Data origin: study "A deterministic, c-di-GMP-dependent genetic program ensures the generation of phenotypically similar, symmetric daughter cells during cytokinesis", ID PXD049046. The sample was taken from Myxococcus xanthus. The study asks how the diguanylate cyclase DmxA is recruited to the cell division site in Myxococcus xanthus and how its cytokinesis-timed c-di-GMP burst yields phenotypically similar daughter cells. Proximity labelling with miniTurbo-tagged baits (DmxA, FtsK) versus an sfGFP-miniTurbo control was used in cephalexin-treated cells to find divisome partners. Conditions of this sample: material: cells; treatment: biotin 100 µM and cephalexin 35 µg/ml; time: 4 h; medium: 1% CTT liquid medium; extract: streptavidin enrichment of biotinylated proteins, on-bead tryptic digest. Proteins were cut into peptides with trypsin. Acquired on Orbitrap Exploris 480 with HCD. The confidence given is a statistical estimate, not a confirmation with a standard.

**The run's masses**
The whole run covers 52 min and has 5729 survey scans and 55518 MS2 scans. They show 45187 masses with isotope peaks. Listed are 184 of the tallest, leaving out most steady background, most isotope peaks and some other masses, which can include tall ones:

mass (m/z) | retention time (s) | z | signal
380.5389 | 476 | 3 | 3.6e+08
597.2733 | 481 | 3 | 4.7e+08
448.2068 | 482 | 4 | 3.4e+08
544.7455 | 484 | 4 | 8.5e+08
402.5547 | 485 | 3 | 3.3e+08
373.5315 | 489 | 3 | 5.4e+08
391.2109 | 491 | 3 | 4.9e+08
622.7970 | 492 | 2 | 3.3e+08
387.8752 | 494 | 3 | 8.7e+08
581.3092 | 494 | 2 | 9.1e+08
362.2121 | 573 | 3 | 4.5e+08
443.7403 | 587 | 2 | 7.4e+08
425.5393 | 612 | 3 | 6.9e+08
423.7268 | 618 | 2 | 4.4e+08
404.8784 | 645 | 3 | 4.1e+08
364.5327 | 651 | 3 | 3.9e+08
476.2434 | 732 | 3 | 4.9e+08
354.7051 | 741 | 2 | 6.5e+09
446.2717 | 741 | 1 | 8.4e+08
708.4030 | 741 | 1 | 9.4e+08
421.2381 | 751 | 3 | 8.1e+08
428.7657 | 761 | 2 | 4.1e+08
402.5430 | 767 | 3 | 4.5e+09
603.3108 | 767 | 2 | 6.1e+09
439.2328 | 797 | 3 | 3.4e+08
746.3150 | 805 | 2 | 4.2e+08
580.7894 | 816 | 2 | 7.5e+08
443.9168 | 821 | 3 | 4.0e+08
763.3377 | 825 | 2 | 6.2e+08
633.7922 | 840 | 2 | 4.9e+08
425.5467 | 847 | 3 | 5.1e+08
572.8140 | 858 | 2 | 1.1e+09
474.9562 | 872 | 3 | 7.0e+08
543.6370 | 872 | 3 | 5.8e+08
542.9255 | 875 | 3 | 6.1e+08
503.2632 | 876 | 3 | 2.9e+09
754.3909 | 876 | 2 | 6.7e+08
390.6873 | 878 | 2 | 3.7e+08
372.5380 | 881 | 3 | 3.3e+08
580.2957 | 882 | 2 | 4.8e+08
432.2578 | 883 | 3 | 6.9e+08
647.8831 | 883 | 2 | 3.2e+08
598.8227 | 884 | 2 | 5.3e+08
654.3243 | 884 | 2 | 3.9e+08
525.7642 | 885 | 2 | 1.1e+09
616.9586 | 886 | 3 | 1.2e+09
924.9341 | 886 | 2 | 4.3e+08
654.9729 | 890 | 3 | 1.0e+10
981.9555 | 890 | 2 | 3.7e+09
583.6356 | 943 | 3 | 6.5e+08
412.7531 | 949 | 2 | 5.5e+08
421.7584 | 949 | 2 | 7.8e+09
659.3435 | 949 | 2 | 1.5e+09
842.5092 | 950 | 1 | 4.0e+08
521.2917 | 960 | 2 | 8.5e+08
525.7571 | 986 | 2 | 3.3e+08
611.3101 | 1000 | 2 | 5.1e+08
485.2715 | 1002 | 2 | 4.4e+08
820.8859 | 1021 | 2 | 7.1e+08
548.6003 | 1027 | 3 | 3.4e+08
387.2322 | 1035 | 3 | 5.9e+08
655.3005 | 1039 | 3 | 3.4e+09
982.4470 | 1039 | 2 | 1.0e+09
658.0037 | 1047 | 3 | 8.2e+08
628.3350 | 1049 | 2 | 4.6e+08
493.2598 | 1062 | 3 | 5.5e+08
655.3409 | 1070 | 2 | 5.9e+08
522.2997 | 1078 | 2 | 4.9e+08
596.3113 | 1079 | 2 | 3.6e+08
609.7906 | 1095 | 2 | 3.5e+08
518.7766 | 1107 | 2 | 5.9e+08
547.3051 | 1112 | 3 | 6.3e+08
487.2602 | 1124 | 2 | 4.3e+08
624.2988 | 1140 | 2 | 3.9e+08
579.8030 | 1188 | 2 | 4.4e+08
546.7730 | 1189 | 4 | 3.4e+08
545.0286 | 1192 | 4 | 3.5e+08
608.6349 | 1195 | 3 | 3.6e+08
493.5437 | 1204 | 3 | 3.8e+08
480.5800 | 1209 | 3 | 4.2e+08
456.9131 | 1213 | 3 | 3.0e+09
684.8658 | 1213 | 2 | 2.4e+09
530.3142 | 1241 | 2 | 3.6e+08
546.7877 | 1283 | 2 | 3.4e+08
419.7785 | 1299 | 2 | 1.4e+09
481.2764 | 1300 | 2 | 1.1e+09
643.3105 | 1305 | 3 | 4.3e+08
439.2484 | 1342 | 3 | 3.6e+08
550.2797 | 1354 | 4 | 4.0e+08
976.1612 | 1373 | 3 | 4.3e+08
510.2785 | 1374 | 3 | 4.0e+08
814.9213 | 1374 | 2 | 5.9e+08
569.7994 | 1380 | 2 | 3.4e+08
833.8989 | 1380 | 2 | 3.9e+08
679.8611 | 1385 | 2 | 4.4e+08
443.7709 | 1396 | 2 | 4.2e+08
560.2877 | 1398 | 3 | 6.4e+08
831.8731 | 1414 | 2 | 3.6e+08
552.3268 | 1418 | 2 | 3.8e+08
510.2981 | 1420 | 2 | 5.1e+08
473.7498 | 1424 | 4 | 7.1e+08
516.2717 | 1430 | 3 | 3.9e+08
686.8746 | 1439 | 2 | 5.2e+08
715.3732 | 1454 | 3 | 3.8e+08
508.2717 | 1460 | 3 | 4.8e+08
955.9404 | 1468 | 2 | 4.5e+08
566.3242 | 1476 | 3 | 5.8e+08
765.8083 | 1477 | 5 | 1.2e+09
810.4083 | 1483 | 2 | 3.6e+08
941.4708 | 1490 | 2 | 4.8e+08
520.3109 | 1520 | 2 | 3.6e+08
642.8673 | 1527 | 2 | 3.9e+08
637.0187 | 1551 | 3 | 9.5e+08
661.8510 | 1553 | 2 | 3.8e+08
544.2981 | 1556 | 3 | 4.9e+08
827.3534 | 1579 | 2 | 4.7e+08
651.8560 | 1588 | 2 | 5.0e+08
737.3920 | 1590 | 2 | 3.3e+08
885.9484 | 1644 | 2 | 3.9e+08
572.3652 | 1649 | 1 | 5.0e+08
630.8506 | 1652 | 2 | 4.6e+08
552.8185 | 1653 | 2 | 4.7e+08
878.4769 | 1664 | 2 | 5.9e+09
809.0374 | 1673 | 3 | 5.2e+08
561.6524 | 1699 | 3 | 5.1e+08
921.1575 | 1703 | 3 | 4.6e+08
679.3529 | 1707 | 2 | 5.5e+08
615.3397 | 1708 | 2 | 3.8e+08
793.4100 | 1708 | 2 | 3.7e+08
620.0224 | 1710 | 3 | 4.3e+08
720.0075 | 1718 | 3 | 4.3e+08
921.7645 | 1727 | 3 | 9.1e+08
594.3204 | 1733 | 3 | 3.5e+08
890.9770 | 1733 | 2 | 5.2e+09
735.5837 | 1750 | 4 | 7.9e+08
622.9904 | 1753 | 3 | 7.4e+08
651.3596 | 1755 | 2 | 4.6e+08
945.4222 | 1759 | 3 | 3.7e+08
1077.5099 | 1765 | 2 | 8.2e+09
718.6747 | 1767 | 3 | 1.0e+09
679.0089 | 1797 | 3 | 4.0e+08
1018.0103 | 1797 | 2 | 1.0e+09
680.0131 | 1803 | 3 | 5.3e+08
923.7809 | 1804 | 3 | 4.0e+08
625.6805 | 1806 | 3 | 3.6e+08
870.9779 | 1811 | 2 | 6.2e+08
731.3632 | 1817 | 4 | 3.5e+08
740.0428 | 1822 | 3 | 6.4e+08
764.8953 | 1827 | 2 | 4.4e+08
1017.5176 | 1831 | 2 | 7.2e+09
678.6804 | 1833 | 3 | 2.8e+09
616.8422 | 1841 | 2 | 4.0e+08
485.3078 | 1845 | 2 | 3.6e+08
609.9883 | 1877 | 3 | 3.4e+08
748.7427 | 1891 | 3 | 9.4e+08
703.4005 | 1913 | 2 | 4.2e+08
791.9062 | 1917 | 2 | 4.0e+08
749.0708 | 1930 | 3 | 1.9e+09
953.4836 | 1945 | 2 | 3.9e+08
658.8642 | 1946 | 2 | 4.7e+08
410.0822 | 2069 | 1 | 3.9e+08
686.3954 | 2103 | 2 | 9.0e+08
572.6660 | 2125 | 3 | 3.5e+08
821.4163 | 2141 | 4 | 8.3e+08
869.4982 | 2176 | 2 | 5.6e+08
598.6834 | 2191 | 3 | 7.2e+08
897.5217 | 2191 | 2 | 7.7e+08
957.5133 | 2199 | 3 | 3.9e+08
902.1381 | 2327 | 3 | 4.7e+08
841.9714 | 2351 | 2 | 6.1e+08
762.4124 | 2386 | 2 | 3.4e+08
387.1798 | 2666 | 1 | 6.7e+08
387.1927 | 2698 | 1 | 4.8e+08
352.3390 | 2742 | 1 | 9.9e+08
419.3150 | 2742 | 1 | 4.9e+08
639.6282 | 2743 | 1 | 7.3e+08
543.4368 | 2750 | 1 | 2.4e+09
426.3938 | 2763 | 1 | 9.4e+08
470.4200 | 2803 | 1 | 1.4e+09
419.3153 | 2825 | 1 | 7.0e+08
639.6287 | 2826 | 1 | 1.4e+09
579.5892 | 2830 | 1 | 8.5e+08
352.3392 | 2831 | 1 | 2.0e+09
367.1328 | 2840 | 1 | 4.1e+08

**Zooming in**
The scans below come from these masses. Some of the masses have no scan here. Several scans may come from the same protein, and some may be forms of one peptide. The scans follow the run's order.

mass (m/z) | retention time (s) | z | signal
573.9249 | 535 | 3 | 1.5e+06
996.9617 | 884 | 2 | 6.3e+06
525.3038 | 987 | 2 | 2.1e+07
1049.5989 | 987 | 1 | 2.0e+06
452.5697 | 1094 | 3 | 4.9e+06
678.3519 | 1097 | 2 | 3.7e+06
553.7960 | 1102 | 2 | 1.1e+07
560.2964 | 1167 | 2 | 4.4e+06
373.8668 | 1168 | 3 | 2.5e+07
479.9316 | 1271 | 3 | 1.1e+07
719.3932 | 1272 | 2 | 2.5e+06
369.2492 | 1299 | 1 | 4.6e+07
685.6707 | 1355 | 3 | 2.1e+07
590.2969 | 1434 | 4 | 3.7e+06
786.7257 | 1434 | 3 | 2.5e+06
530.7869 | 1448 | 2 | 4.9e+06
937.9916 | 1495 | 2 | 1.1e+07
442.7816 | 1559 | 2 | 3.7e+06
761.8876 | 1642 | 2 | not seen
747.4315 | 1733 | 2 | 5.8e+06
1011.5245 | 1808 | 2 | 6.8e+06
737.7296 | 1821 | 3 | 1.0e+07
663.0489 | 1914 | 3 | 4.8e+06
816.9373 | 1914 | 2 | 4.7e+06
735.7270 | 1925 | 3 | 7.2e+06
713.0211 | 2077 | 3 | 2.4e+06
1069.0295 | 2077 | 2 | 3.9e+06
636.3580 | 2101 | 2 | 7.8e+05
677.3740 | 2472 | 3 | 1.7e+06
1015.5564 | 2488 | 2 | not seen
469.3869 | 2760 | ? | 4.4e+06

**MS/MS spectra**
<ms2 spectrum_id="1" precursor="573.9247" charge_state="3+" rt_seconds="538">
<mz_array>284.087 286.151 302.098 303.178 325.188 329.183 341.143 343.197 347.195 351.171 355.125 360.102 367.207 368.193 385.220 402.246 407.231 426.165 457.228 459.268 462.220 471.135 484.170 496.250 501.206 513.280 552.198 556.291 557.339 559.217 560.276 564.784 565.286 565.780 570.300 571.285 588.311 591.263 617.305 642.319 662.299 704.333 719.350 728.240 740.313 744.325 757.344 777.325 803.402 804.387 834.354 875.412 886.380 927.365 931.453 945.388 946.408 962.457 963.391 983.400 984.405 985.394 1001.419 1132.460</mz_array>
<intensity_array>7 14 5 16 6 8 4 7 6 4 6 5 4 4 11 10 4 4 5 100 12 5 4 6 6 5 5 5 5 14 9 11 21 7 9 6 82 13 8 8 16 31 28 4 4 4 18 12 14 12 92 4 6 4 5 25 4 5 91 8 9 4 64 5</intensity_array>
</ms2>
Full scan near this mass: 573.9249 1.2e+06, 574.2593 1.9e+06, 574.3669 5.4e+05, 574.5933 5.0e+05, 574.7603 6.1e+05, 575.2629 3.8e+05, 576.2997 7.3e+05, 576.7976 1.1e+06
Interpretation: KQQQEDEDMEGVQR
How sure: almost certain
Not ruled out: nothing close
Source protein: Uncharacterized protein (MXAN_1099, Q1DDB4)
Fragment matches: 303.178 is y2 | 402.246 is y3 | 459.268 is y4 | 588.311 is y5 | 719.350 is y6 | 385.220 is b3 | 513.280 is b4 | 642.319 is b5 | 757.344 is b6 | 1001.419 is b8 | 501.206 is b8^2 | 1132.460 is b9 | 286.151 is y2-NH3 | 570.300 is y5-H2O | 571.285 is y5-NH3 | 351.171 is y6-H2O^2 | 367.207 is b3-H2O | 368.193 is b3-NH3 | 496.250 is b4-NH3 | 740.313 is b6-NH3 | 983.400 is b8-H2O | 360.102 is DED internal | 984.405 is b8-H2O 13C

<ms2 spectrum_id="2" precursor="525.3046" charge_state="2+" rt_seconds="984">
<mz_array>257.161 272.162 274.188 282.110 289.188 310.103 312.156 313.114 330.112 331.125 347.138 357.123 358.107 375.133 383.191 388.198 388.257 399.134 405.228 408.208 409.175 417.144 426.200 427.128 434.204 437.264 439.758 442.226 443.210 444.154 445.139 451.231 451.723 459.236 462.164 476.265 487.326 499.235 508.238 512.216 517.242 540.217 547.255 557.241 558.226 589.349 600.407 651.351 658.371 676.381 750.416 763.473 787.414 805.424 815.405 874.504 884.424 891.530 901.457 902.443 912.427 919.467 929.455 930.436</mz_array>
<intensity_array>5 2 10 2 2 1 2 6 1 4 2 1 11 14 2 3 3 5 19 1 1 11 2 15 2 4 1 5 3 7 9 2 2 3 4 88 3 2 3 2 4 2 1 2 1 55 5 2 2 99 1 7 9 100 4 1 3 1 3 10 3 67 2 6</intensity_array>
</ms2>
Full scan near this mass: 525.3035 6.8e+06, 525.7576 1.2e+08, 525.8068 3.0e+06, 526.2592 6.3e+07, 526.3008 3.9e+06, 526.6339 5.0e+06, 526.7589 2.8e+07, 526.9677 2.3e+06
Interpretation: ASQYLVVAAK
How sure: highly likely
Not ruled out: nothing close
Source protein: AAA family ATPase (BHS09_33130, A0A4Y6C0X4)
Fragment matches: 289.188 is y3 | 388.257 is y4 | 487.326 is y5 | 600.407 is y6 | 763.473 is y7 | 891.530 is y8 | 272.162 is y3-NH3 | 874.504 is y8-NH3
Probable co-eluting peptide: MNESIAMVR (2+, m/z 525.76): 274.188 is y2 | 375.133 is b3 | 405.228 is y3 | 462.164 is b4 | 476.265 is y4 | 589.349 is y5 | 676.381 is y6 | 805.424 is y7 | 919.467 is y8

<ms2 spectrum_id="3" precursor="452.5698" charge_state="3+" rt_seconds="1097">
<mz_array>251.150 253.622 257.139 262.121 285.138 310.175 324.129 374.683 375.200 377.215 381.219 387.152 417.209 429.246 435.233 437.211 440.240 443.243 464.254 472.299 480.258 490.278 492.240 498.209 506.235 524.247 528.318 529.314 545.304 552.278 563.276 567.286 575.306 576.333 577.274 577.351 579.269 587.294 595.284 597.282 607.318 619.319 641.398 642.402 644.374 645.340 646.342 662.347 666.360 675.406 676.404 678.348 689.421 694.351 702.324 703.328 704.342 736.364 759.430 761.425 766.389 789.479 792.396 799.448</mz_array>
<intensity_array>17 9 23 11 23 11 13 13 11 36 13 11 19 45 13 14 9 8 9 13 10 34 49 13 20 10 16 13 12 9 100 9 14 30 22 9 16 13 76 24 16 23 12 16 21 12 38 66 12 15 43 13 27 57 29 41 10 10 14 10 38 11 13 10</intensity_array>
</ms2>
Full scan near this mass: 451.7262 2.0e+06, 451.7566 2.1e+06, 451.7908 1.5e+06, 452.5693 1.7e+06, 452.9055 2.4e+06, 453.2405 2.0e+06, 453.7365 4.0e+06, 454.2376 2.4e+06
Interpretation: HADISAVVADTTR
How sure: almost certain
Not ruled out: nothing close
Source protein: Cytochrome P450 family protein (MXAN_4919, Q1D2P8)
Fragment matches: 377.215 is y3 | 492.240 is y4 | 563.276 is y5 | 662.347 is y6 | 761.425 is y7 | 324.129 is b3 | 437.211 is b4 | 524.247 is b5 | 595.284 is b6 | 694.351 is b7 | 506.235 is b5-H2O | 253.622 is b5-H2O^2 | 577.274 is b6-H2O | 567.286 is a6 | 666.360 is a7 | 678.348 is p^2
Probable co-eluting peptide: IHC(cam)SVLAEDAIK (3+, m/z 452.57): 251.150 is b2 | 498.209 is b4 | 575.306 is y5 | 597.282 is b5 | 646.342 is y6

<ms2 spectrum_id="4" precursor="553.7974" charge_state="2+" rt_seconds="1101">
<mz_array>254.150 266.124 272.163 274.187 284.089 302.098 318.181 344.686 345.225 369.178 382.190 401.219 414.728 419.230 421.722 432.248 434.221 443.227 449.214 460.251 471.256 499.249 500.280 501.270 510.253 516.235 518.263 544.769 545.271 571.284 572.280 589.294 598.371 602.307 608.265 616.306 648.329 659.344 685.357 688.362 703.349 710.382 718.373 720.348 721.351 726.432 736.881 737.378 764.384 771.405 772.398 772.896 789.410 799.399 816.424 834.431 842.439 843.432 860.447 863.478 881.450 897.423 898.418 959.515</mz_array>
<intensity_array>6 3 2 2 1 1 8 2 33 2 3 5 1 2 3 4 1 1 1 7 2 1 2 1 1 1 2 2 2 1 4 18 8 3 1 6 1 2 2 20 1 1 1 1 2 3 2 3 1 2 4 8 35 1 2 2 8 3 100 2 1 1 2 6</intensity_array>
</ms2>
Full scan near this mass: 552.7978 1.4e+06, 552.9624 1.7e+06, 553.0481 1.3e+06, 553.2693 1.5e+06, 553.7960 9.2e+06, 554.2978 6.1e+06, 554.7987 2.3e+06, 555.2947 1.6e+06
Interpretation: FVATVEDVRA
How sure: almost certain
Not ruled out: nothing close
Source protein: AAA family ATPase (BHS09_33130, A0A4Y6C0X4)
Fragment matches: 345.225 is y3 | 460.251 is y4 | 589.294 is y5 | 688.362 is y6 | 344.686 is y6^2 | 789.410 is y7 | 860.447 is y8 | 959.515 is y9 | 318.181 is b3 | 419.230 is b4 | 443.227 is y4-NH3 | 571.284 is y5-H2O | 771.405 is y7-H2O | 842.439 is y8-H2O | 421.722 is y8-H2O^2 | 471.256 is y9-H2O^2 | 401.219 is b4-H2O | 843.432 is b8-H2O

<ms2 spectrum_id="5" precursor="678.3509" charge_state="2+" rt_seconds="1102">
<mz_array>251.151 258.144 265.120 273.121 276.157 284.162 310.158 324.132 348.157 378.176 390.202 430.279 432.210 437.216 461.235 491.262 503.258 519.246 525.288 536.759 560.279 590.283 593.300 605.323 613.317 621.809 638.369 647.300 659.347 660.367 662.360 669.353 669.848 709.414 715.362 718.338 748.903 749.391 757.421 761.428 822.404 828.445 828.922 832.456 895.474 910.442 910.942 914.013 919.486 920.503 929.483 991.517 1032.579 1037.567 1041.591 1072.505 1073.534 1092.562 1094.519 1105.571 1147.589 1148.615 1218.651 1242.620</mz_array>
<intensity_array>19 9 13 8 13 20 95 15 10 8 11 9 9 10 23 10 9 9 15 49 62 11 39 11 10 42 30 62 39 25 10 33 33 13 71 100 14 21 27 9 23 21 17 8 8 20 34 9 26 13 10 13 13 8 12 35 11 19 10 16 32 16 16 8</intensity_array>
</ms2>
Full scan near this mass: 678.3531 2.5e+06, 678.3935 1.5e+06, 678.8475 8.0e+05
Same neutral mass as scan 3, in a different charge state and at about the same time. Recurring here: that scan's b3, b4 and y7.
Interpretation: HADISAVVADTTR
How sure: highly likely
Not ruled out: nothing close
Source protein: Cytochrome P450 family protein (MXAN_4919, Q1D2P8)
Fragment matches: 761.428 is y7 | 832.456 is y8 | 919.486 is y9 | 1032.579 is y10 | 1147.589 is y11 | 1218.651 is y12 | 324.132 is b3 | 437.216 is b4 | 669.353 is p-H2O^2 | 669.848 is p-NH3^2

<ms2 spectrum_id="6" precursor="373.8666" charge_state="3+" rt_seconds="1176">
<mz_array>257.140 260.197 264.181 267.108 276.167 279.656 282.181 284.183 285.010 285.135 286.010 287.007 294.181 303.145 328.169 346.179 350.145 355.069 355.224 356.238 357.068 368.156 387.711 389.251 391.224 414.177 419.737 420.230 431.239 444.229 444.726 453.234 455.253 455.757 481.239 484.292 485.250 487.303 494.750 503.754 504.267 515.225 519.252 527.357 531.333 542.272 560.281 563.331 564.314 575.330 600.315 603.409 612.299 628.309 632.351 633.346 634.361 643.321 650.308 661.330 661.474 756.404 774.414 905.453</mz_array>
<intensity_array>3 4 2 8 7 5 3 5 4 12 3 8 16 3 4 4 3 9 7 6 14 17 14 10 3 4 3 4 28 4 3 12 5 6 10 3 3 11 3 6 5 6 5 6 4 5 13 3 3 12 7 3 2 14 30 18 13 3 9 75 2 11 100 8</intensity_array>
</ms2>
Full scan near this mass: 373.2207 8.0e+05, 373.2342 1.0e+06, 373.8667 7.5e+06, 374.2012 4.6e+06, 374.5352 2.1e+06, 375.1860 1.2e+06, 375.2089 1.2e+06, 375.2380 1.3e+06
Interpretation: ITMLTEHFK
How sure: almost certain
Not ruled out: nothing close
Source protein: Small ribosomal subunit protein uS15 (rpsO, Q1DAM2)
Fragment matches: 294.181 is y2 | 431.239 is y3 | 560.281 is y4 | 661.330 is y5 | 774.414 is y6 | 387.711 is y6^2 | 905.453 is y7 | 453.234 is y7^2 | 503.754 is y8^2 | 346.179 is b3 | 542.272 is y4-H2O | 643.321 is y5-H2O | 756.404 is y6-H2O | 444.229 is y7-H2O^2 | 494.750 is y8-H2O^2 | 328.169 is b3-H2O | 257.140 is HF-CO internal | 267.108 is EH internal | 285.135 is HF internal | 350.145 is TEH-H2O internal | 368.156 is TEH internal | 414.177 is EHF internal | 481.239 is LTEH internal | 515.225 is TEHF internal

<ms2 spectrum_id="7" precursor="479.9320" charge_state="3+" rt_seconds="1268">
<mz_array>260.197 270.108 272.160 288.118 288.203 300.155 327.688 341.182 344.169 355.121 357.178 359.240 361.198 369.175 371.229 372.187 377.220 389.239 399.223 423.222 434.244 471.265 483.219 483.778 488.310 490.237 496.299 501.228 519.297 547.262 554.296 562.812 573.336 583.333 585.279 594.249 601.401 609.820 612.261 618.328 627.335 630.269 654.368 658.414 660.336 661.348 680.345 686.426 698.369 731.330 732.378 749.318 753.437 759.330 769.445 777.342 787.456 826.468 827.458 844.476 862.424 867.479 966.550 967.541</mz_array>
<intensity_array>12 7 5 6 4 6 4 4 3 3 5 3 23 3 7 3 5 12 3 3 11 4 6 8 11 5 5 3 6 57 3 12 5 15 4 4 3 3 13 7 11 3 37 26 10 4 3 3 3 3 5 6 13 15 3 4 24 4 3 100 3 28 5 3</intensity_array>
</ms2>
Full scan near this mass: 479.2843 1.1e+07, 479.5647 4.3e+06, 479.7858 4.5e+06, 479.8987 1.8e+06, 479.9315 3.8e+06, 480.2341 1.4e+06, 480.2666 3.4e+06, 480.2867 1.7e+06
Interpretation: ALESAVNVASHALR
How sure: almost certain
Not ruled out: nothing close
Source protein: Uncharacterized protein (MXAN_1099, Q1DDB4)
Fragment matches: 288.203 is y2 | 359.240 is y3 | 496.299 is y4 | 583.333 is y5 | 654.368 is y6 | 327.688 is y6^2 | 753.437 is y7 | 377.220 is y7^2 | 867.479 is y8 | 434.244 is y8^2 | 966.550 is y9 | 483.778 is y9^2 | 519.297 is y10^2 | 562.812 is y11^2 | 627.335 is y12^2 | 554.296 is y11-NH3^2 | 618.328 is y12-H2O^2 | 270.108 is ESA-H2O internal | 288.118 is ESA internal | 372.187 is SAVN internal
Probable co-eluting peptide: IGEGLVELK (2+, m/z 479.28): 260.197 is y2 | 300.155 is b3 | 357.178 is b4 | 389.239 is y3 | 488.310 is y4 | 658.414 is y6 | 698.369 is b7 | 787.456 is y7 | 844.476 is y8

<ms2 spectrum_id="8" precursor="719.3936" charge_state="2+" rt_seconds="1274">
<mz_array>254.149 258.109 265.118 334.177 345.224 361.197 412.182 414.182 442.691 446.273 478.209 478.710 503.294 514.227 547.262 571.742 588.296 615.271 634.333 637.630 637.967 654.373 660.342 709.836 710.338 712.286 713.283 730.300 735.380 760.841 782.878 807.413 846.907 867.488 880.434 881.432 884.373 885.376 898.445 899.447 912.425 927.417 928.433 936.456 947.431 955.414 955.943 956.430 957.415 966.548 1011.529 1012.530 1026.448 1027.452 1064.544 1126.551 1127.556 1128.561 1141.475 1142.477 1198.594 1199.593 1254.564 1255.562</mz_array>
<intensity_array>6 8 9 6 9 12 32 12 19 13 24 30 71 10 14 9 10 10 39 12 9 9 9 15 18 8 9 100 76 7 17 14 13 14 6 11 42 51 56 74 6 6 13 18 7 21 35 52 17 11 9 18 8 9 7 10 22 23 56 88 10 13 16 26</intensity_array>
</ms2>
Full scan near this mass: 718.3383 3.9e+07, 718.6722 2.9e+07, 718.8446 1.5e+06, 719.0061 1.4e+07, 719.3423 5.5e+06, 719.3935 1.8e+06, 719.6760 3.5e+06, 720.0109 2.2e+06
Same neutral mass as scan 7, in a different charge state and at about the same time. Shared peaks include scan 7's y6, y8 and y9.
Interpretation: ALESAVNVASHALR
How sure: about even
Not ruled out: nothing close
Source protein: Uncharacterized protein (MXAN_1099, Q1DDB4), if the peptide is right
Fragment matches: 654.373 is y6 | 867.488 is y8 | 966.548 is y9
Probable co-eluting peptide: RAEEEDPGAADLYTMGTVAR (3+, m/z 718.00): 345.224 is y3 | 446.273 is y4 | 503.294 is y5 | 615.271 is b5 | 634.333 is y6 | 730.300 is b6 | 735.380 is y7 | 884.373 is b8 | 898.445 is y8 | 955.414 is b9 | 1011.529 is y9 | 1026.448 is b10 | 1126.551 is y10 | 1141.475 is b11 | 1254.564 is b12

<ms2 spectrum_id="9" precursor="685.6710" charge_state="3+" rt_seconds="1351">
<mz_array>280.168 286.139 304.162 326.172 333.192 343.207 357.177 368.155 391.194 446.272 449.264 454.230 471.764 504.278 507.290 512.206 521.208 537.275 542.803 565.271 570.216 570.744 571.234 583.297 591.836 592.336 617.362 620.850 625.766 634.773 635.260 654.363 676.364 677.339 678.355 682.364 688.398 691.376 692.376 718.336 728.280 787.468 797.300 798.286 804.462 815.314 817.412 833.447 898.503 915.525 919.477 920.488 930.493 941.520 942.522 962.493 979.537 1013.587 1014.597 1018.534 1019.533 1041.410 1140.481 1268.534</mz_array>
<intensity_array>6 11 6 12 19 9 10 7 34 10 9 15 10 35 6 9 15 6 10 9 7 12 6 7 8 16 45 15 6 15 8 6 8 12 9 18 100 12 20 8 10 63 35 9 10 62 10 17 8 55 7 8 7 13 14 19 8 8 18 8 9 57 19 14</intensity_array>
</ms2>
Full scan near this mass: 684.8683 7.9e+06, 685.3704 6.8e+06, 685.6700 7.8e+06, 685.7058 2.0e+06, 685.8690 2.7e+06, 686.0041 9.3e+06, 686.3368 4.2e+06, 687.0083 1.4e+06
Interpretation: THESDTGSPEVQVALLSER
How sure: almost certain
Not ruled out: nothing close
Source protein: Small ribosomal subunit protein uS15 (rpsO, Q1DAM2)
Fragment matches: 304.162 is y2 | 391.194 is y3 | 504.278 is y4 | 617.362 is y5 | 688.398 is y6 | 787.468 is y7 | 915.525 is y8 | 1014.597 is y9 | 620.850 is y11^2 | 368.155 is b3 | 570.216 is b5 | 728.280 is b7 | 815.314 is b8 | 1041.410 is b10 | 521.208 is b10^2 | 1140.481 is b11 | 570.744 is b11^2 | 1268.534 is b12 | 634.773 is b12^2 | 898.503 is y8-NH3 | 449.264 is y8-H2O^2 | 797.300 is b8-H2O | 512.206 is b10-H2O^2 | 625.766 is b12-H2O^2 | 326.172 is PEV internal | 454.230 is PEVQ internal
Probable co-eluting peptide: ADVAAHITGTVWK (2+, m/z 684.86): 286.139 is b3 | 333.192 is y2 | 357.177 is b4 | 565.271 is b6 | 678.355 is b7 | 691.376 is y6 | 804.462 is y7 | 941.520 is y8

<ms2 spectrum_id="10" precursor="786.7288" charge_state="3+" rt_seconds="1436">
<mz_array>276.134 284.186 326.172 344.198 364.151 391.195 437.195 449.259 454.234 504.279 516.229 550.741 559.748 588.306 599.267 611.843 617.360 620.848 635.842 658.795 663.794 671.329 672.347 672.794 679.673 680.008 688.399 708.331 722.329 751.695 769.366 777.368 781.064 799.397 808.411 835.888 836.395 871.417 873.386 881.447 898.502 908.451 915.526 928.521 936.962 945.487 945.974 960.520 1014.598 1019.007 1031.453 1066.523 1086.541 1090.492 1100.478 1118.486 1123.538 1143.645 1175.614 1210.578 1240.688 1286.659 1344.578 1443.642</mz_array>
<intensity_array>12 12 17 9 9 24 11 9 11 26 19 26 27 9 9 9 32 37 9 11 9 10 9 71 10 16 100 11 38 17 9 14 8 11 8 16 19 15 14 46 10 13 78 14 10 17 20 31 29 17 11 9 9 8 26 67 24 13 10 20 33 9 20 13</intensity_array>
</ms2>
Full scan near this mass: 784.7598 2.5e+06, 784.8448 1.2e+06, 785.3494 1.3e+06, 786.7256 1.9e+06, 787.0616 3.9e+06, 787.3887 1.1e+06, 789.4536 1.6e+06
Relative to scan 9, the neutral mass is about 303.17 Da heavier. Recurring here: that scan's y3, y4, y5, y6, y8, y9 and y11^2. Shifted by that mass: that scan's b3 to 671.329 (b5 here), b5 to 873.386 (b7 here), b7 to 1031.453 (b9 here), b8 to 1118.486 (b10 here), b10 to 1344.578 (b12 here).
Interpretation: FRTHESDTGSPEVQVALLSER
How sure: almost certain
Not ruled out: nothing close
Source protein: Small ribosomal subunit protein uS15 (rpsO, Q1DAM2)
Fragment matches: 391.195 is y3 | 504.279 is y4 | 617.360 is y5 | 688.399 is y6 | 915.526 is y8 | 1014.598 is y9 | 1143.645 is y10 | 1240.688 is y11 | 620.848 is y11^2 | 671.329 is b5 | 873.386 is b7 | 437.195 is b7^2 | 1031.453 is b9 | 516.229 is b9^2 | 1118.486 is b10 | 559.748 is b10^2 | 1344.578 is b12 | 672.794 is b12^2 | 1443.642 is b13 | 722.329 is b13^2 | 835.888 is b15^2 | 871.417 is b16^2 | 898.502 is y8-NH3 | 449.259 is y8-H2O^2 | 611.843 is y11-H2O^2 | 1100.478 is b10-H2O | 550.741 is b10-H2O^2 | 599.267 is b11-H2O^2 | 663.794 is b12-H2O^2 | 1019.007 is b19-H2O^2 | 1090.492 is a10 | 326.172 is PEV internal | 836.395 is b15^2 13C
Probable co-eluting peptide: FTLSGGTGDADLYVR (2+, m/z 786.39): 908.451 is y8 | 1066.523 is y10 | 1123.538 is y11 | 1210.578 is y12

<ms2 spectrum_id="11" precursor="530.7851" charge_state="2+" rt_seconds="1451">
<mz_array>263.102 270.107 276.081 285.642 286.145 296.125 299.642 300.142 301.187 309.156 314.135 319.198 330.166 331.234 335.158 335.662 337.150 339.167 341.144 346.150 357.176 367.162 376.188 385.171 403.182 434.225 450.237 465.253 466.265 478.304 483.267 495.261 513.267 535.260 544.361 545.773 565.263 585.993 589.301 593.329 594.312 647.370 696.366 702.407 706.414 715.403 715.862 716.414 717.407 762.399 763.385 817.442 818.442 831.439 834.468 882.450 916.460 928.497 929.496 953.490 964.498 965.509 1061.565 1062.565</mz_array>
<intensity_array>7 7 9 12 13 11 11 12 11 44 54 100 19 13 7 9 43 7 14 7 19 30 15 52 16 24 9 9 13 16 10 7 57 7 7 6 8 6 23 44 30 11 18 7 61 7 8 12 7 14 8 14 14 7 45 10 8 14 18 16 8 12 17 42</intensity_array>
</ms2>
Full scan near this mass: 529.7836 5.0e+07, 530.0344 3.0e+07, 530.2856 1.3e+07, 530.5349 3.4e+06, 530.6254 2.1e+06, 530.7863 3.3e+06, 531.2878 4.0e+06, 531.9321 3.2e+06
Interpretation: EPGALDFIAK
How sure: almost certain
Not ruled out: nothing close
Source protein: AAA family ATPase (BHS09_33130, A0A4Y6C0X4)
Fragment matches: 331.234 is y3 | 478.304 is y4 | 593.329 is y5 | 706.414 is y6 | 834.468 is y8 | 466.265 is y9^2 | 817.442 is y8-NH3 | 337.150 is b4-H2O | 450.237 is b5-H2O | 565.263 is b6-H2O | 357.176 is GALD internal | 376.188 is LDF internal | 818.442 is y8-NH3 13C

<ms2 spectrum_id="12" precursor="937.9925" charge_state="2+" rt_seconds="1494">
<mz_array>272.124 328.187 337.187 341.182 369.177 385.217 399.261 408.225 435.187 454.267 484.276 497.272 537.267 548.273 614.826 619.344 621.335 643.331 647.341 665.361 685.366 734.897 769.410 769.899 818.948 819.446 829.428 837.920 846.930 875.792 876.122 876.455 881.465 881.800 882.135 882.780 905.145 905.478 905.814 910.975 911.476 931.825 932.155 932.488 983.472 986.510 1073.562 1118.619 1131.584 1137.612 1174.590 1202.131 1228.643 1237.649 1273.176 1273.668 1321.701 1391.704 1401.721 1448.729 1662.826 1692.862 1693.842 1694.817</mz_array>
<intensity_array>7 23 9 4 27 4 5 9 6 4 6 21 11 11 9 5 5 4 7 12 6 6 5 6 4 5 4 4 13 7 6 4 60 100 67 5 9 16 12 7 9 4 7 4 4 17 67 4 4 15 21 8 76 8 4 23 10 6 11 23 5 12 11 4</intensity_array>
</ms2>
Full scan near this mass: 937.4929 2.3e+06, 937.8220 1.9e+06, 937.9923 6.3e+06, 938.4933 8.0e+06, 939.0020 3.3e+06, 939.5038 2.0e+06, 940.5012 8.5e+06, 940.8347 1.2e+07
Interpretation: LVDVGYPTADEEVQIVK
How sure: highly likely
Not ruled out: nothing close
Source protein: AAA family ATPase (BHS09_33130, A0A4Y6C0X4)
Fragment matches: 1131.584 is y10 | 1228.643 is y11 | 614.826 is y11^2 | 1391.704 is y12 | 1448.729 is y13 | 1662.826 is y15 | 328.187 is b3 | 484.276 is b5 | 647.341 is b6 | 619.344 is a6 | 272.124 is DVG internal | 435.187 is DVGY internal

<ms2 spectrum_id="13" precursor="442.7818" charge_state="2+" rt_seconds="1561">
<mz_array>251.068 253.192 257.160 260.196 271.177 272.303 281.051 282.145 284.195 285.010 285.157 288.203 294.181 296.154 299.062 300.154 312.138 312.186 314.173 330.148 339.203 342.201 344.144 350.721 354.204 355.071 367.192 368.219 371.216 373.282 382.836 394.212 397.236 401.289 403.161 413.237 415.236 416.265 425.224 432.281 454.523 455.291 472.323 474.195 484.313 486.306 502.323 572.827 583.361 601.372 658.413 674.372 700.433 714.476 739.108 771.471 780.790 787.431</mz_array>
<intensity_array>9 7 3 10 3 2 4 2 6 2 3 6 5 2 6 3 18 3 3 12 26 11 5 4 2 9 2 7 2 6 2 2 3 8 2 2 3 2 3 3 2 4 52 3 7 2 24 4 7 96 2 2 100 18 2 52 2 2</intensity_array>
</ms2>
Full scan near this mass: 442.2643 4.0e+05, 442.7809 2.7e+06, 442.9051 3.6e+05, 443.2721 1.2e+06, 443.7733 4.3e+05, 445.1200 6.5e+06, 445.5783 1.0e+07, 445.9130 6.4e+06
Interpretation: LAVEALLR
How sure: almost certain
Not ruled out: nothing close
Source protein: Cytochrome P450 family protein (MXAN_4919, Q1D2P8)
Fragment matches: 288.203 is y2 | 401.289 is y3 | 472.323 is y4 | 601.372 is y5 | 700.433 is y6 | 350.721 is y6^2 | 771.471 is y7 | 284.195 is b3 | 413.237 is b4 | 271.177 is y2-NH3 | 455.291 is y4-NH3 | 583.361 is y5-H2O | 342.201 is y6-NH3^2 | 282.145 is AVE-H2O internal | 300.154 is AVE internal | 314.173 is EAL internal
Probable co-eluting peptide: GNLVELLK (2+, m/z 443.27): 260.196 is y2 | 285.157 is b3 | 373.282 is y3 | 502.323 is y4 | 714.476 is y6

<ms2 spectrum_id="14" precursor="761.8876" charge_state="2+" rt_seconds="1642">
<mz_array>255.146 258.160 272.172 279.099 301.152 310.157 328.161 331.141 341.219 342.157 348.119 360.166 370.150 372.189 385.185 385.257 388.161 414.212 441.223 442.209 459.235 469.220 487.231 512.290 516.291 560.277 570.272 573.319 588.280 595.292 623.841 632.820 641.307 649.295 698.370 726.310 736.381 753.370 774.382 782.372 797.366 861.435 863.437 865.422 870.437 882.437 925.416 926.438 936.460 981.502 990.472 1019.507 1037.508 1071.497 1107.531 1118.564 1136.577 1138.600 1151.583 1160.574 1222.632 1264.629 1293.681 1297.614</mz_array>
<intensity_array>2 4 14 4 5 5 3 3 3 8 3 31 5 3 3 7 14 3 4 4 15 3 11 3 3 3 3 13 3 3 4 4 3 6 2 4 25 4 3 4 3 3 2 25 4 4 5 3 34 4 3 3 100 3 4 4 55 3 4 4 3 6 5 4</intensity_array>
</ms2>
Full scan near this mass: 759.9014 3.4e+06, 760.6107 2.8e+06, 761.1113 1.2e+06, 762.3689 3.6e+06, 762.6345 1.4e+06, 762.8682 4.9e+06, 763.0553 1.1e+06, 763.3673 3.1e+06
Interpretation: TQAALLQAMQEYR
How sure: highly likely
Not ruled out: nothing close
Source protein: AAA family ATPase (BHS09_33130, A0A4Y6C0X4)
Fragment matches: 595.292 is y4 | 726.310 is y5 | 797.366 is y6 | 925.416 is y7 | 1151.583 is y9 | 1222.632 is y10 | 1293.681 is y11 | 301.152 is b3 | 372.189 is b4 | 753.370 is p-NH3^2

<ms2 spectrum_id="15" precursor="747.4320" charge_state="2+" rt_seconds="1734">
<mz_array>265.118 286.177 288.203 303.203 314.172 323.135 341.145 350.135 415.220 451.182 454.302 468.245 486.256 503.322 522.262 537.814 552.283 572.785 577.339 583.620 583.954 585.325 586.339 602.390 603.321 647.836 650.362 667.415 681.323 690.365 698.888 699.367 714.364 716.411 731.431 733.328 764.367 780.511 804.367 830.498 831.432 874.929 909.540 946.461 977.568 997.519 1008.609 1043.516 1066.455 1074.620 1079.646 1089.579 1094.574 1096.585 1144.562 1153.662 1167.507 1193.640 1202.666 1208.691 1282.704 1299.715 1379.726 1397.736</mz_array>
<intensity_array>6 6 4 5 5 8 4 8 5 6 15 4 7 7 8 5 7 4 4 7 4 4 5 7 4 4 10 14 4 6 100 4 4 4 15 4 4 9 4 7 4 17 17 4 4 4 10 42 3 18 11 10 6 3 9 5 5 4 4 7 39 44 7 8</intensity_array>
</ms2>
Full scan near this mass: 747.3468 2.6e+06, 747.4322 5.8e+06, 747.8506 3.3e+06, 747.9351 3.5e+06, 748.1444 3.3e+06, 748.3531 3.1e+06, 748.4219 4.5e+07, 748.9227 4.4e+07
Interpretation: TALEAVEIGGVPIPK
How sure: almost certain
Not ruled out: nothing close
Source protein: Cytochrome P450 family protein (MXAN_4919, Q1D2P8)
Fragment matches: 454.302 is y4 | 667.415 is y7 | 909.540 is y9 | 1008.609 is y10 | 1079.646 is y11 | 1208.691 is y12 | 286.177 is b3 | 415.220 is b4 | 486.256 is b5 | 585.325 is b6 | 714.364 is b7 | 468.245 is b5-H2O
Probable co-eluting peptide: DAYTPDDIWELR (2+, m/z 747.35): 288.203 is y2 | 350.135 is b3 | 451.182 is b4 | 603.321 is y4 | 716.411 is y5 | 831.432 is y6 | 946.461 is y7 | 1043.516 is y8 | 1144.562 is y9

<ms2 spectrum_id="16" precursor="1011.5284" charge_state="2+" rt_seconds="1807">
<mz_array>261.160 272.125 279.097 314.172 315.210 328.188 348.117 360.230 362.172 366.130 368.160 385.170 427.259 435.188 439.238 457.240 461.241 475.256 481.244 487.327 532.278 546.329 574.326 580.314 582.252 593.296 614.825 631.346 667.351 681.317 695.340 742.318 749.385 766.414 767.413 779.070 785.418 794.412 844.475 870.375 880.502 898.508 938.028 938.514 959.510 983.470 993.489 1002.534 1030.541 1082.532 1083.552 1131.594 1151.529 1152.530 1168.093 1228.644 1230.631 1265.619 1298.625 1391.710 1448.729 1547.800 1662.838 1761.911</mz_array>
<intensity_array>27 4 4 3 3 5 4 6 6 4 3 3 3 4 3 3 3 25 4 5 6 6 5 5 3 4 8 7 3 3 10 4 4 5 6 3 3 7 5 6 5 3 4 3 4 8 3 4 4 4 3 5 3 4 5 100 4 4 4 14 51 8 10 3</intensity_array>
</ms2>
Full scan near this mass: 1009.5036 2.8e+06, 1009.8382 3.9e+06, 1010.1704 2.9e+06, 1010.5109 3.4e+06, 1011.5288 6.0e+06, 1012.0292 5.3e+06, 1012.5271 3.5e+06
Compared with scan 12, the neutral mass is about 147.07 Da heavier. The peaks in common include that scan's y10, y11, y11^2, y12, y13 and y15. Moved by the same mass: that scan's b3 to 475.256 (b4 here), b5 to 631.346 (b6 here), b6 to 794.412 (b7 here).
Interpretation: FLVDVGYPTADEEVQIVK
How sure: almost certain
Not ruled out: nothing close
Source protein: AAA family ATPase (BHS09_33130, A0A4Y6C0X4)
Fragment matches: 487.327 is y4 | 844.475 is y7 | 959.510 is y8 | 1030.541 is y9 | 1131.594 is y10 | 1228.644 is y11 | 614.825 is y11^2 | 1391.710 is y12 | 1448.729 is y13 | 1547.800 is y14 | 1662.838 is y15 | 1761.911 is y16 | 261.160 is b2 | 360.230 is b3 | 475.256 is b4 | 574.326 is b5 | 631.346 is b6 | 794.412 is b7 | 457.240 is b4-H2O | 546.329 is a5 | 766.414 is a7 | 1002.534 is p-H2O^2 | 272.125 is DVG internal | 314.172 is VDV internal | 328.188 is LVD internal | 362.172 is YPT internal | 385.170 is PTAD internal | 427.259 is LVDV internal | 435.188 is DVGY internal

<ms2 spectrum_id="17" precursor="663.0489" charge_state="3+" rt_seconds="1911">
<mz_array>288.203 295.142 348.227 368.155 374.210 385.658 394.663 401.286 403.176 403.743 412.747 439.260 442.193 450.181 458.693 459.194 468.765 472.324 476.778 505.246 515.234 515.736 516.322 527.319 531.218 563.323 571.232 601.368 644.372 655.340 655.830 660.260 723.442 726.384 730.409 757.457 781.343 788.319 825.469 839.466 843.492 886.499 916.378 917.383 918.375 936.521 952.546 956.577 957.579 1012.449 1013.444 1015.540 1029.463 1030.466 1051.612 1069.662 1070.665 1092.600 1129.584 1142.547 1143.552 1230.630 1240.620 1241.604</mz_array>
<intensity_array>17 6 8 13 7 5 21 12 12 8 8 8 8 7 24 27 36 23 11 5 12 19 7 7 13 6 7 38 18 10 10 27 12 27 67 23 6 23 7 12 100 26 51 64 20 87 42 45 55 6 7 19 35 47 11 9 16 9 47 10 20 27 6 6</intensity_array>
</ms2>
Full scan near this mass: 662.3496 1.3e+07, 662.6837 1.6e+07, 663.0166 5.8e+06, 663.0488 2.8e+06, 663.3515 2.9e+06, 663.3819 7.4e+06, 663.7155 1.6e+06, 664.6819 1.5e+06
Interpretation: ILKGDPVTAGVPLYMLTAK
How sure: almost certain
Not ruled out: nothing close
Source protein: Response regulator (MXAN_5656, Q1D0M9)
Fragment matches: 563.323 is y5 | 726.384 is y6 | 839.466 is y7 | 936.521 is y8 | 468.765 is y8^2 | 1092.600 is y10 | 527.319 is b5 | 723.442 is b7 | 412.747 is b8^2 | 952.546 is b10 | 476.778 is b10^2 | 1051.612 is b11 | 403.743 is b8-H2O^2 | 439.260 is b9-H2O^2 | 374.210 is PLY internal | 505.246 is PLYM internal
Probable co-eluting peptide: THEYEQQLIIEEAILR (3+, m/z 662.35): 288.203 is y2 | 368.155 is b3 | 401.286 is y3 | 472.324 is y4 | 531.218 is b4 | 601.368 is y5 | 660.260 is b5 | 730.409 is y6 | 788.319 is b6 | 843.492 is y7 | 916.378 is b7 | 956.577 is y8 | 1029.463 is b8 | 1069.662 is y9 | 1142.547 is b9

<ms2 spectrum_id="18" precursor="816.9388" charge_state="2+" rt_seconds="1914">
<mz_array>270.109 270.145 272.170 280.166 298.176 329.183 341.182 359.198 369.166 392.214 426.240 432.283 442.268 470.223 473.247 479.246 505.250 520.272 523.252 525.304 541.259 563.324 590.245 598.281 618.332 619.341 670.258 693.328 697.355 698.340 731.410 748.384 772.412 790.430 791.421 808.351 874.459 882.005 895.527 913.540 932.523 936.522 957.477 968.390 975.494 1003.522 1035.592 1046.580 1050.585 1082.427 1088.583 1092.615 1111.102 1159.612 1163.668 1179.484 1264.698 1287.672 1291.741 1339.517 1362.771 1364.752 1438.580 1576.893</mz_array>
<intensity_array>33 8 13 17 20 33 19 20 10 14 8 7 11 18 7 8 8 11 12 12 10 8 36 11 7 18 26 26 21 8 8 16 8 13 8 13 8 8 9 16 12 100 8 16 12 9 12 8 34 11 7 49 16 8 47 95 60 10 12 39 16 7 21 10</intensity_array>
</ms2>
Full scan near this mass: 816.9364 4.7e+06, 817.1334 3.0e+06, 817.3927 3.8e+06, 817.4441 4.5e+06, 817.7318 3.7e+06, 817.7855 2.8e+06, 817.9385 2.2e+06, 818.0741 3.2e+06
Compared with scan 17, the neutral mass is about 354.26 Da lighter. Recurring here: that scan's y5, y8 and y10. Moved by the same mass: scan 17's b10 to 598.281 (b7 here), b11 to 697.355 (b8 here).
Interpretation: GDPVTAGVPLYMLTAK
How sure: almost certain
Not ruled out: nothing close
Source protein: Response regulator (MXAN_5656, Q1D0M9)
Fragment matches: 432.283 is y4 | 563.324 is y5 | 936.522 is y8 | 1035.592 is y9 | 1092.615 is y10 | 1264.698 is y12 | 270.109 is b3 | 470.223 is b5 | 541.259 is b6 | 598.281 is b7 | 697.355 is b8 | 523.252 is b6-H2O | 280.166 is PVT-H2O internal | 298.176 is PVT internal | 329.183 is VTAG internal | 505.250 is PLYM internal | 525.304 is PVTAGV internal | 618.332 is PLYML internal
Probable co-eluting peptide: DIENQYETQITQIEHEVSSSGQEVQSSAK (4+, m/z 816.88): 392.214 is y4 | 520.272 is y5 | 619.341 is y6 | 748.384 is y7

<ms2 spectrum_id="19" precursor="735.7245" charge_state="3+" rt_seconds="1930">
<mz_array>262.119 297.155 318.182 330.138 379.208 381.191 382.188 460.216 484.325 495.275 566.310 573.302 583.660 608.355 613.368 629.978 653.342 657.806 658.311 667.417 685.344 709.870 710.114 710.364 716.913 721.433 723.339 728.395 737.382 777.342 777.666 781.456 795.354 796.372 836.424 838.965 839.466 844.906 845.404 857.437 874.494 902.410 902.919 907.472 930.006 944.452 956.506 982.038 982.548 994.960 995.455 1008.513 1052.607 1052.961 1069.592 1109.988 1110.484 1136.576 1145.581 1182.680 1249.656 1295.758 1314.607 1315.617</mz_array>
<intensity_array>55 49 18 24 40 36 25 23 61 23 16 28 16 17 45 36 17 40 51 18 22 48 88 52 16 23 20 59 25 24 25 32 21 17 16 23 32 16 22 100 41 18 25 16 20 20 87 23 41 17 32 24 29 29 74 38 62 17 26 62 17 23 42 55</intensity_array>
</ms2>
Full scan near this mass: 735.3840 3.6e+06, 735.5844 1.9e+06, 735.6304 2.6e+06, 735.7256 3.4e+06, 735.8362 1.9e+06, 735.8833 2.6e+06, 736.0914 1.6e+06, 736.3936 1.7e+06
Interpretation: AGNSQAPFHILLVEDEPVIR
How sure: almost certain
Not ruled out: nothing close
Source protein: Response regulator (MXAN_5656, Q1D0M9)
Fragment matches: 484.325 is y4 | 613.368 is y5 | 728.395 is y6 | 857.437 is y7 | 956.506 is y8 | 1069.592 is y9 | 1182.680 is y10 | 1295.758 is y11 | 716.913 is y12^2 | 838.965 is y14^2 | 874.494 is y15^2 | 982.038 is y17^2 | 330.138 is b4 | 1136.576 is b11 | 930.006 is y16-NH3^2 | 297.155 is QAP internal | 382.188 is PFH internal | 495.275 is PFHI internal | 608.355 is PFHIL internal | 839.466 is y14^2 13C | 982.548 is y17^2 13C
Probable co-eluting peptide: GFGFIAQDDGGADVFC(cam)HHTAIQTDGFR (4+, m/z 735.58): 262.119 is b3 | 379.208 is y3 | 723.339 is y6 | 836.424 is y7 | 1008.513 is y9

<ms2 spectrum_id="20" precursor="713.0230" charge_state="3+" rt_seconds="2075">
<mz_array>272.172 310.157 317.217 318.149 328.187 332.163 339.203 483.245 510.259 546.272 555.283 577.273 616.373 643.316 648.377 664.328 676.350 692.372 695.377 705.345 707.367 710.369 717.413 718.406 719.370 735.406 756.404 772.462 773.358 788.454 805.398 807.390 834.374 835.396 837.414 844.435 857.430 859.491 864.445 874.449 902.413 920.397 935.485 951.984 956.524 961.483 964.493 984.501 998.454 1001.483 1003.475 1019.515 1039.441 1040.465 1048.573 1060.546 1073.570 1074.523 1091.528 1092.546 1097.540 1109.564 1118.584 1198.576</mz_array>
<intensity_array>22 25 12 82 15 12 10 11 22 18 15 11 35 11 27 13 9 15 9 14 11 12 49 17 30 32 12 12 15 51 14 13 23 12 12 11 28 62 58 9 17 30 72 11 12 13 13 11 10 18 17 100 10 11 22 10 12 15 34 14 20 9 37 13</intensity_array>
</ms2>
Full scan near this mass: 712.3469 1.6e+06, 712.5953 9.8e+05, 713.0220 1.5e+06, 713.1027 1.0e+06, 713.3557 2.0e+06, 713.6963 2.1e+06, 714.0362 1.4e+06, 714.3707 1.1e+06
Interpretation: SMLSDGTVEVVC(cam)AATGLEGLK
How sure: highly likely
Not ruled out: nothing close
Source protein: Response regulator (MXAN_5656, Q1D0M9)
Fragment matches: 317.217 is y3 | 616.373 is y6 | 717.413 is y7 | 788.454 is y8 | 859.491 is y9 | 1019.515 is y10 | 510.259 is y10^2 | 1118.584 is y11 | 332.163 is b3 | 920.397 is b9 | 773.358 is b8-H2O | 328.187 is VEV internal

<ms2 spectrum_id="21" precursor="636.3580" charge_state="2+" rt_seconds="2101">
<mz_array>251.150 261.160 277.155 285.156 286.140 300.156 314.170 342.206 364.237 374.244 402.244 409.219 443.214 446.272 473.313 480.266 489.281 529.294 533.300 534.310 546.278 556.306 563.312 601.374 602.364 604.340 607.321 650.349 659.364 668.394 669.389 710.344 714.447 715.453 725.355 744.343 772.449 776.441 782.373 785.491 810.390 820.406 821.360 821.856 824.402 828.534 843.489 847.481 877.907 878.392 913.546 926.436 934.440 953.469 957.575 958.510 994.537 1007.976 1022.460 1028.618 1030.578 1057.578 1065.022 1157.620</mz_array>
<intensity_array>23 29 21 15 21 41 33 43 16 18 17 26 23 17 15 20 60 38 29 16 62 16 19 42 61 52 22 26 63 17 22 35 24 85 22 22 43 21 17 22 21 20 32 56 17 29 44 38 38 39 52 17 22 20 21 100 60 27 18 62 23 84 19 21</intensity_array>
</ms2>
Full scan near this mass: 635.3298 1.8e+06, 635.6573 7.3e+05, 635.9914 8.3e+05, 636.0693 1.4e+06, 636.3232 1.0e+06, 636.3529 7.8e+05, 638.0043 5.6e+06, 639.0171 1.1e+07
Interpretation: TLVDALIHSFR
How sure: almost certain
Not ruled out: nothing close
Source protein: Cytochrome P450 family protein (MXAN_4919, Q1D2P8)
Fragment matches: 409.219 is y3 | 546.278 is y4 | 659.364 is y5 | 772.449 is y6 | 843.489 is y7 | 958.510 is y8 | 1057.578 is y9 | 529.294 is y9^2 | 286.140 is VDA internal | 300.156 is DAL internal | 364.237 is LIH internal

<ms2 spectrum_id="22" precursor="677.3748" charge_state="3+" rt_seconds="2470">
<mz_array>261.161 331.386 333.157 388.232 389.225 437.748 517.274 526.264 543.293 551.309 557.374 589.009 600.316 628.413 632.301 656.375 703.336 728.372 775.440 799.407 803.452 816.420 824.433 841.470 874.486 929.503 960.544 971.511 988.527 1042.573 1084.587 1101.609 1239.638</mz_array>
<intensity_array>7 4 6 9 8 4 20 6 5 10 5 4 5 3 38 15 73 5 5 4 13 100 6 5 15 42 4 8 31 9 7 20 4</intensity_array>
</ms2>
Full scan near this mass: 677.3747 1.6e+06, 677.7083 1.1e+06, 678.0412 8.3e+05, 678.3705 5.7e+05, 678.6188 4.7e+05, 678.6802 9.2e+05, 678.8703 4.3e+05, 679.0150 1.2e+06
Interpretation: FLQGPLFANIILADEVNR
How sure: almost certain
Not ruled out: nothing close
Source protein: AAA family ATPase (BHS09_33130, A0A4Y6C0X4)
Fragment matches: 388.232 is y3 | 517.274 is y4 | 632.301 is y5 | 703.336 is y6 | 816.420 is y7 | 929.503 is y8 | 261.161 is b2 | 389.225 is b3 | 543.293 is b5 | 656.375 is b6 | 803.452 is b7 | 874.486 is b8 | 988.527 is b9 | 1101.609 is b10 | 799.407 is y7-NH3 | 526.264 is b5-NH3 | 971.511 is b9-NH3 | 1084.587 is b10-NH3 | 333.157 is FAN internal

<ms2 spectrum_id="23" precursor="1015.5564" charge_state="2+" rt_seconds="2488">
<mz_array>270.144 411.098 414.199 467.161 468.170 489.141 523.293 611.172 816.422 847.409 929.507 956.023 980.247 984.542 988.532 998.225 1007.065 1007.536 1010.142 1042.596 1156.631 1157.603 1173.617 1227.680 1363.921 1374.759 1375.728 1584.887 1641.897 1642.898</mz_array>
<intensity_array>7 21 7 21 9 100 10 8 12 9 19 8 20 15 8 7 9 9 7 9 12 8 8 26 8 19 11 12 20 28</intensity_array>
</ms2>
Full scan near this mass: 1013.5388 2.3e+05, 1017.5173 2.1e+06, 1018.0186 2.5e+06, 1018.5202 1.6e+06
The same neutral mass as scan 22, at another charge and at about the same time. Recurring here: that scan's b9, y7 and y8.
Interpretation: FLQGPLFANIILADEVNR
How sure: almost certain
Not ruled out: nothing close
Source protein: AAA family ATPase (BHS09_33130, A0A4Y6C0X4)
Fragment matches: 816.422 is y7 | 929.507 is y8 | 1042.596 is y9 | 1156.631 is y10 | 1227.680 is y11 | 1374.759 is y12 | 1584.887 is y14 | 1641.897 is y15 | 988.532 is b9 | 1642.898 is b15 | 1007.065 is p-NH3^2

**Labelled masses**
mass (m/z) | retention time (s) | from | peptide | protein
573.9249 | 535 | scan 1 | KQQQEDEDMEGVQR | Uncharacterized protein (Q1DDB4)
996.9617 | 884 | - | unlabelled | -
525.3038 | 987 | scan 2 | ASQYLVVAAK | AAA family ATPase (A0A4Y6C0X4)
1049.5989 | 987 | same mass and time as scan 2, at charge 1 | ASQYLVVAAK | AAA family ATPase (A0A4Y6C0X4)
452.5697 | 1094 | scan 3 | HADISAVVADTTR | Cytochrome P450 family protein (Q1D2P8)
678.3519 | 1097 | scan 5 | HADISAVVADTTR | Cytochrome P450 family protein (Q1D2P8)
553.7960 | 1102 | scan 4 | FVATVEDVRA | AAA family ATPase (A0A4Y6C0X4)
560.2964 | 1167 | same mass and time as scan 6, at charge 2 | ITMLTEHFK | rpsO
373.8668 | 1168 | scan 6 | ITMLTEHFK | rpsO
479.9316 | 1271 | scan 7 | ALESAVNVASHALR | Uncharacterized protein (Q1DDB4)
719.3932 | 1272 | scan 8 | ALESAVNVASHALR (uncertain) | Uncharacterized protein (Q1DDB4), if the peptide is right
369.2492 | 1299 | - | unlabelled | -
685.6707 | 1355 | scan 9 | THESDTGSPEVQVALLSER | rpsO
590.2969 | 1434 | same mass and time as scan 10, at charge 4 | FRTHESDTGSPEVQVALLSER | rpsO
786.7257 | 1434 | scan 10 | FRTHESDTGSPEVQVALLSER | rpsO
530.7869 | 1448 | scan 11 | EPGALDFIAK | AAA family ATPase (A0A4Y6C0X4)
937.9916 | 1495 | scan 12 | LVDVGYPTADEEVQIVK | AAA family ATPase (A0A4Y6C0X4)
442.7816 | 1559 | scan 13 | LAVEALLR | Cytochrome P450 family protein (Q1D2P8)
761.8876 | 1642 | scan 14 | TQAALLQAMQEYR | AAA family ATPase (A0A4Y6C0X4)
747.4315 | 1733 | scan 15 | TALEAVEIGGVPIPK | Cytochrome P450 family protein (Q1D2P8)
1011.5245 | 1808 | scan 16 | FLVDVGYPTADEEVQIVK | AAA family ATPase (A0A4Y6C0X4)
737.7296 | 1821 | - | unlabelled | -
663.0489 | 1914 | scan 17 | ILKGDPVTAGVPLYMLTAK | Response regulator (Q1D0M9)
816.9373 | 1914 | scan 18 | GDPVTAGVPLYMLTAK | Response regulator (Q1D0M9)
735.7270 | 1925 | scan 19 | AGNSQAPFHILLVEDEPVIR | Response regulator (Q1D0M9)
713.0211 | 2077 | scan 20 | SMLSDGTVEVVC(cam)AATGLEGLK | Response regulator (Q1D0M9)
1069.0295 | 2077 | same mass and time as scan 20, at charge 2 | SMLSDGTVEVVC(cam)AATGLEGLK | Response regulator (Q1D0M9)
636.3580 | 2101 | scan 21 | TLVDALIHSFR | Cytochrome P450 family protein (Q1D2P8)
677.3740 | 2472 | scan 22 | FLQGPLFANIILADEVNR | AAA family ATPase (A0A4Y6C0X4)
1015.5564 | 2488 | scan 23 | FLQGPLFANIILADEVNR | AAA family ATPase (A0A4Y6C0X4)
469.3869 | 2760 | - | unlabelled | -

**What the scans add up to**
- Scans 1 and 7: 2 peptides of Uncharacterized protein (MXAN_1099, Q1DDB4). These scans cover residues 87-100 and 248-261 of its 318 residues. Scan 8 may belong here too.
- Scans 2, 4, 11, 12, 14, 16, 22 and 23: 7 peptides of AAA family ATPase (BHS09_33130, A0A4Y6C0X4). These scans cover residues 118-135, 140-152, 193-210, 260-269, 279-288 and 297-306 of its 342 residues.
- Scans 3, 5, 13, 15 and 21: 4 peptides of Cytochrome P450 family protein (MXAN_4919, Q1D2P8). These scans cover residues 52-64, 129-139, 305-319 and 375-382 of its 421 residues.
- Scans 6, 9 and 10: 3 peptides of Small ribosomal subunit protein uS15 (rpsO, Q1DAM2). These scans cover residues 15-44 of its 89 residues.
- Scans 17, 18, 19 and 20: 4 peptides of Response regulator (MXAN_5656, Q1D0M9). These scans cover residues 2-21, 26-46 and 73-91 of its 133 residues.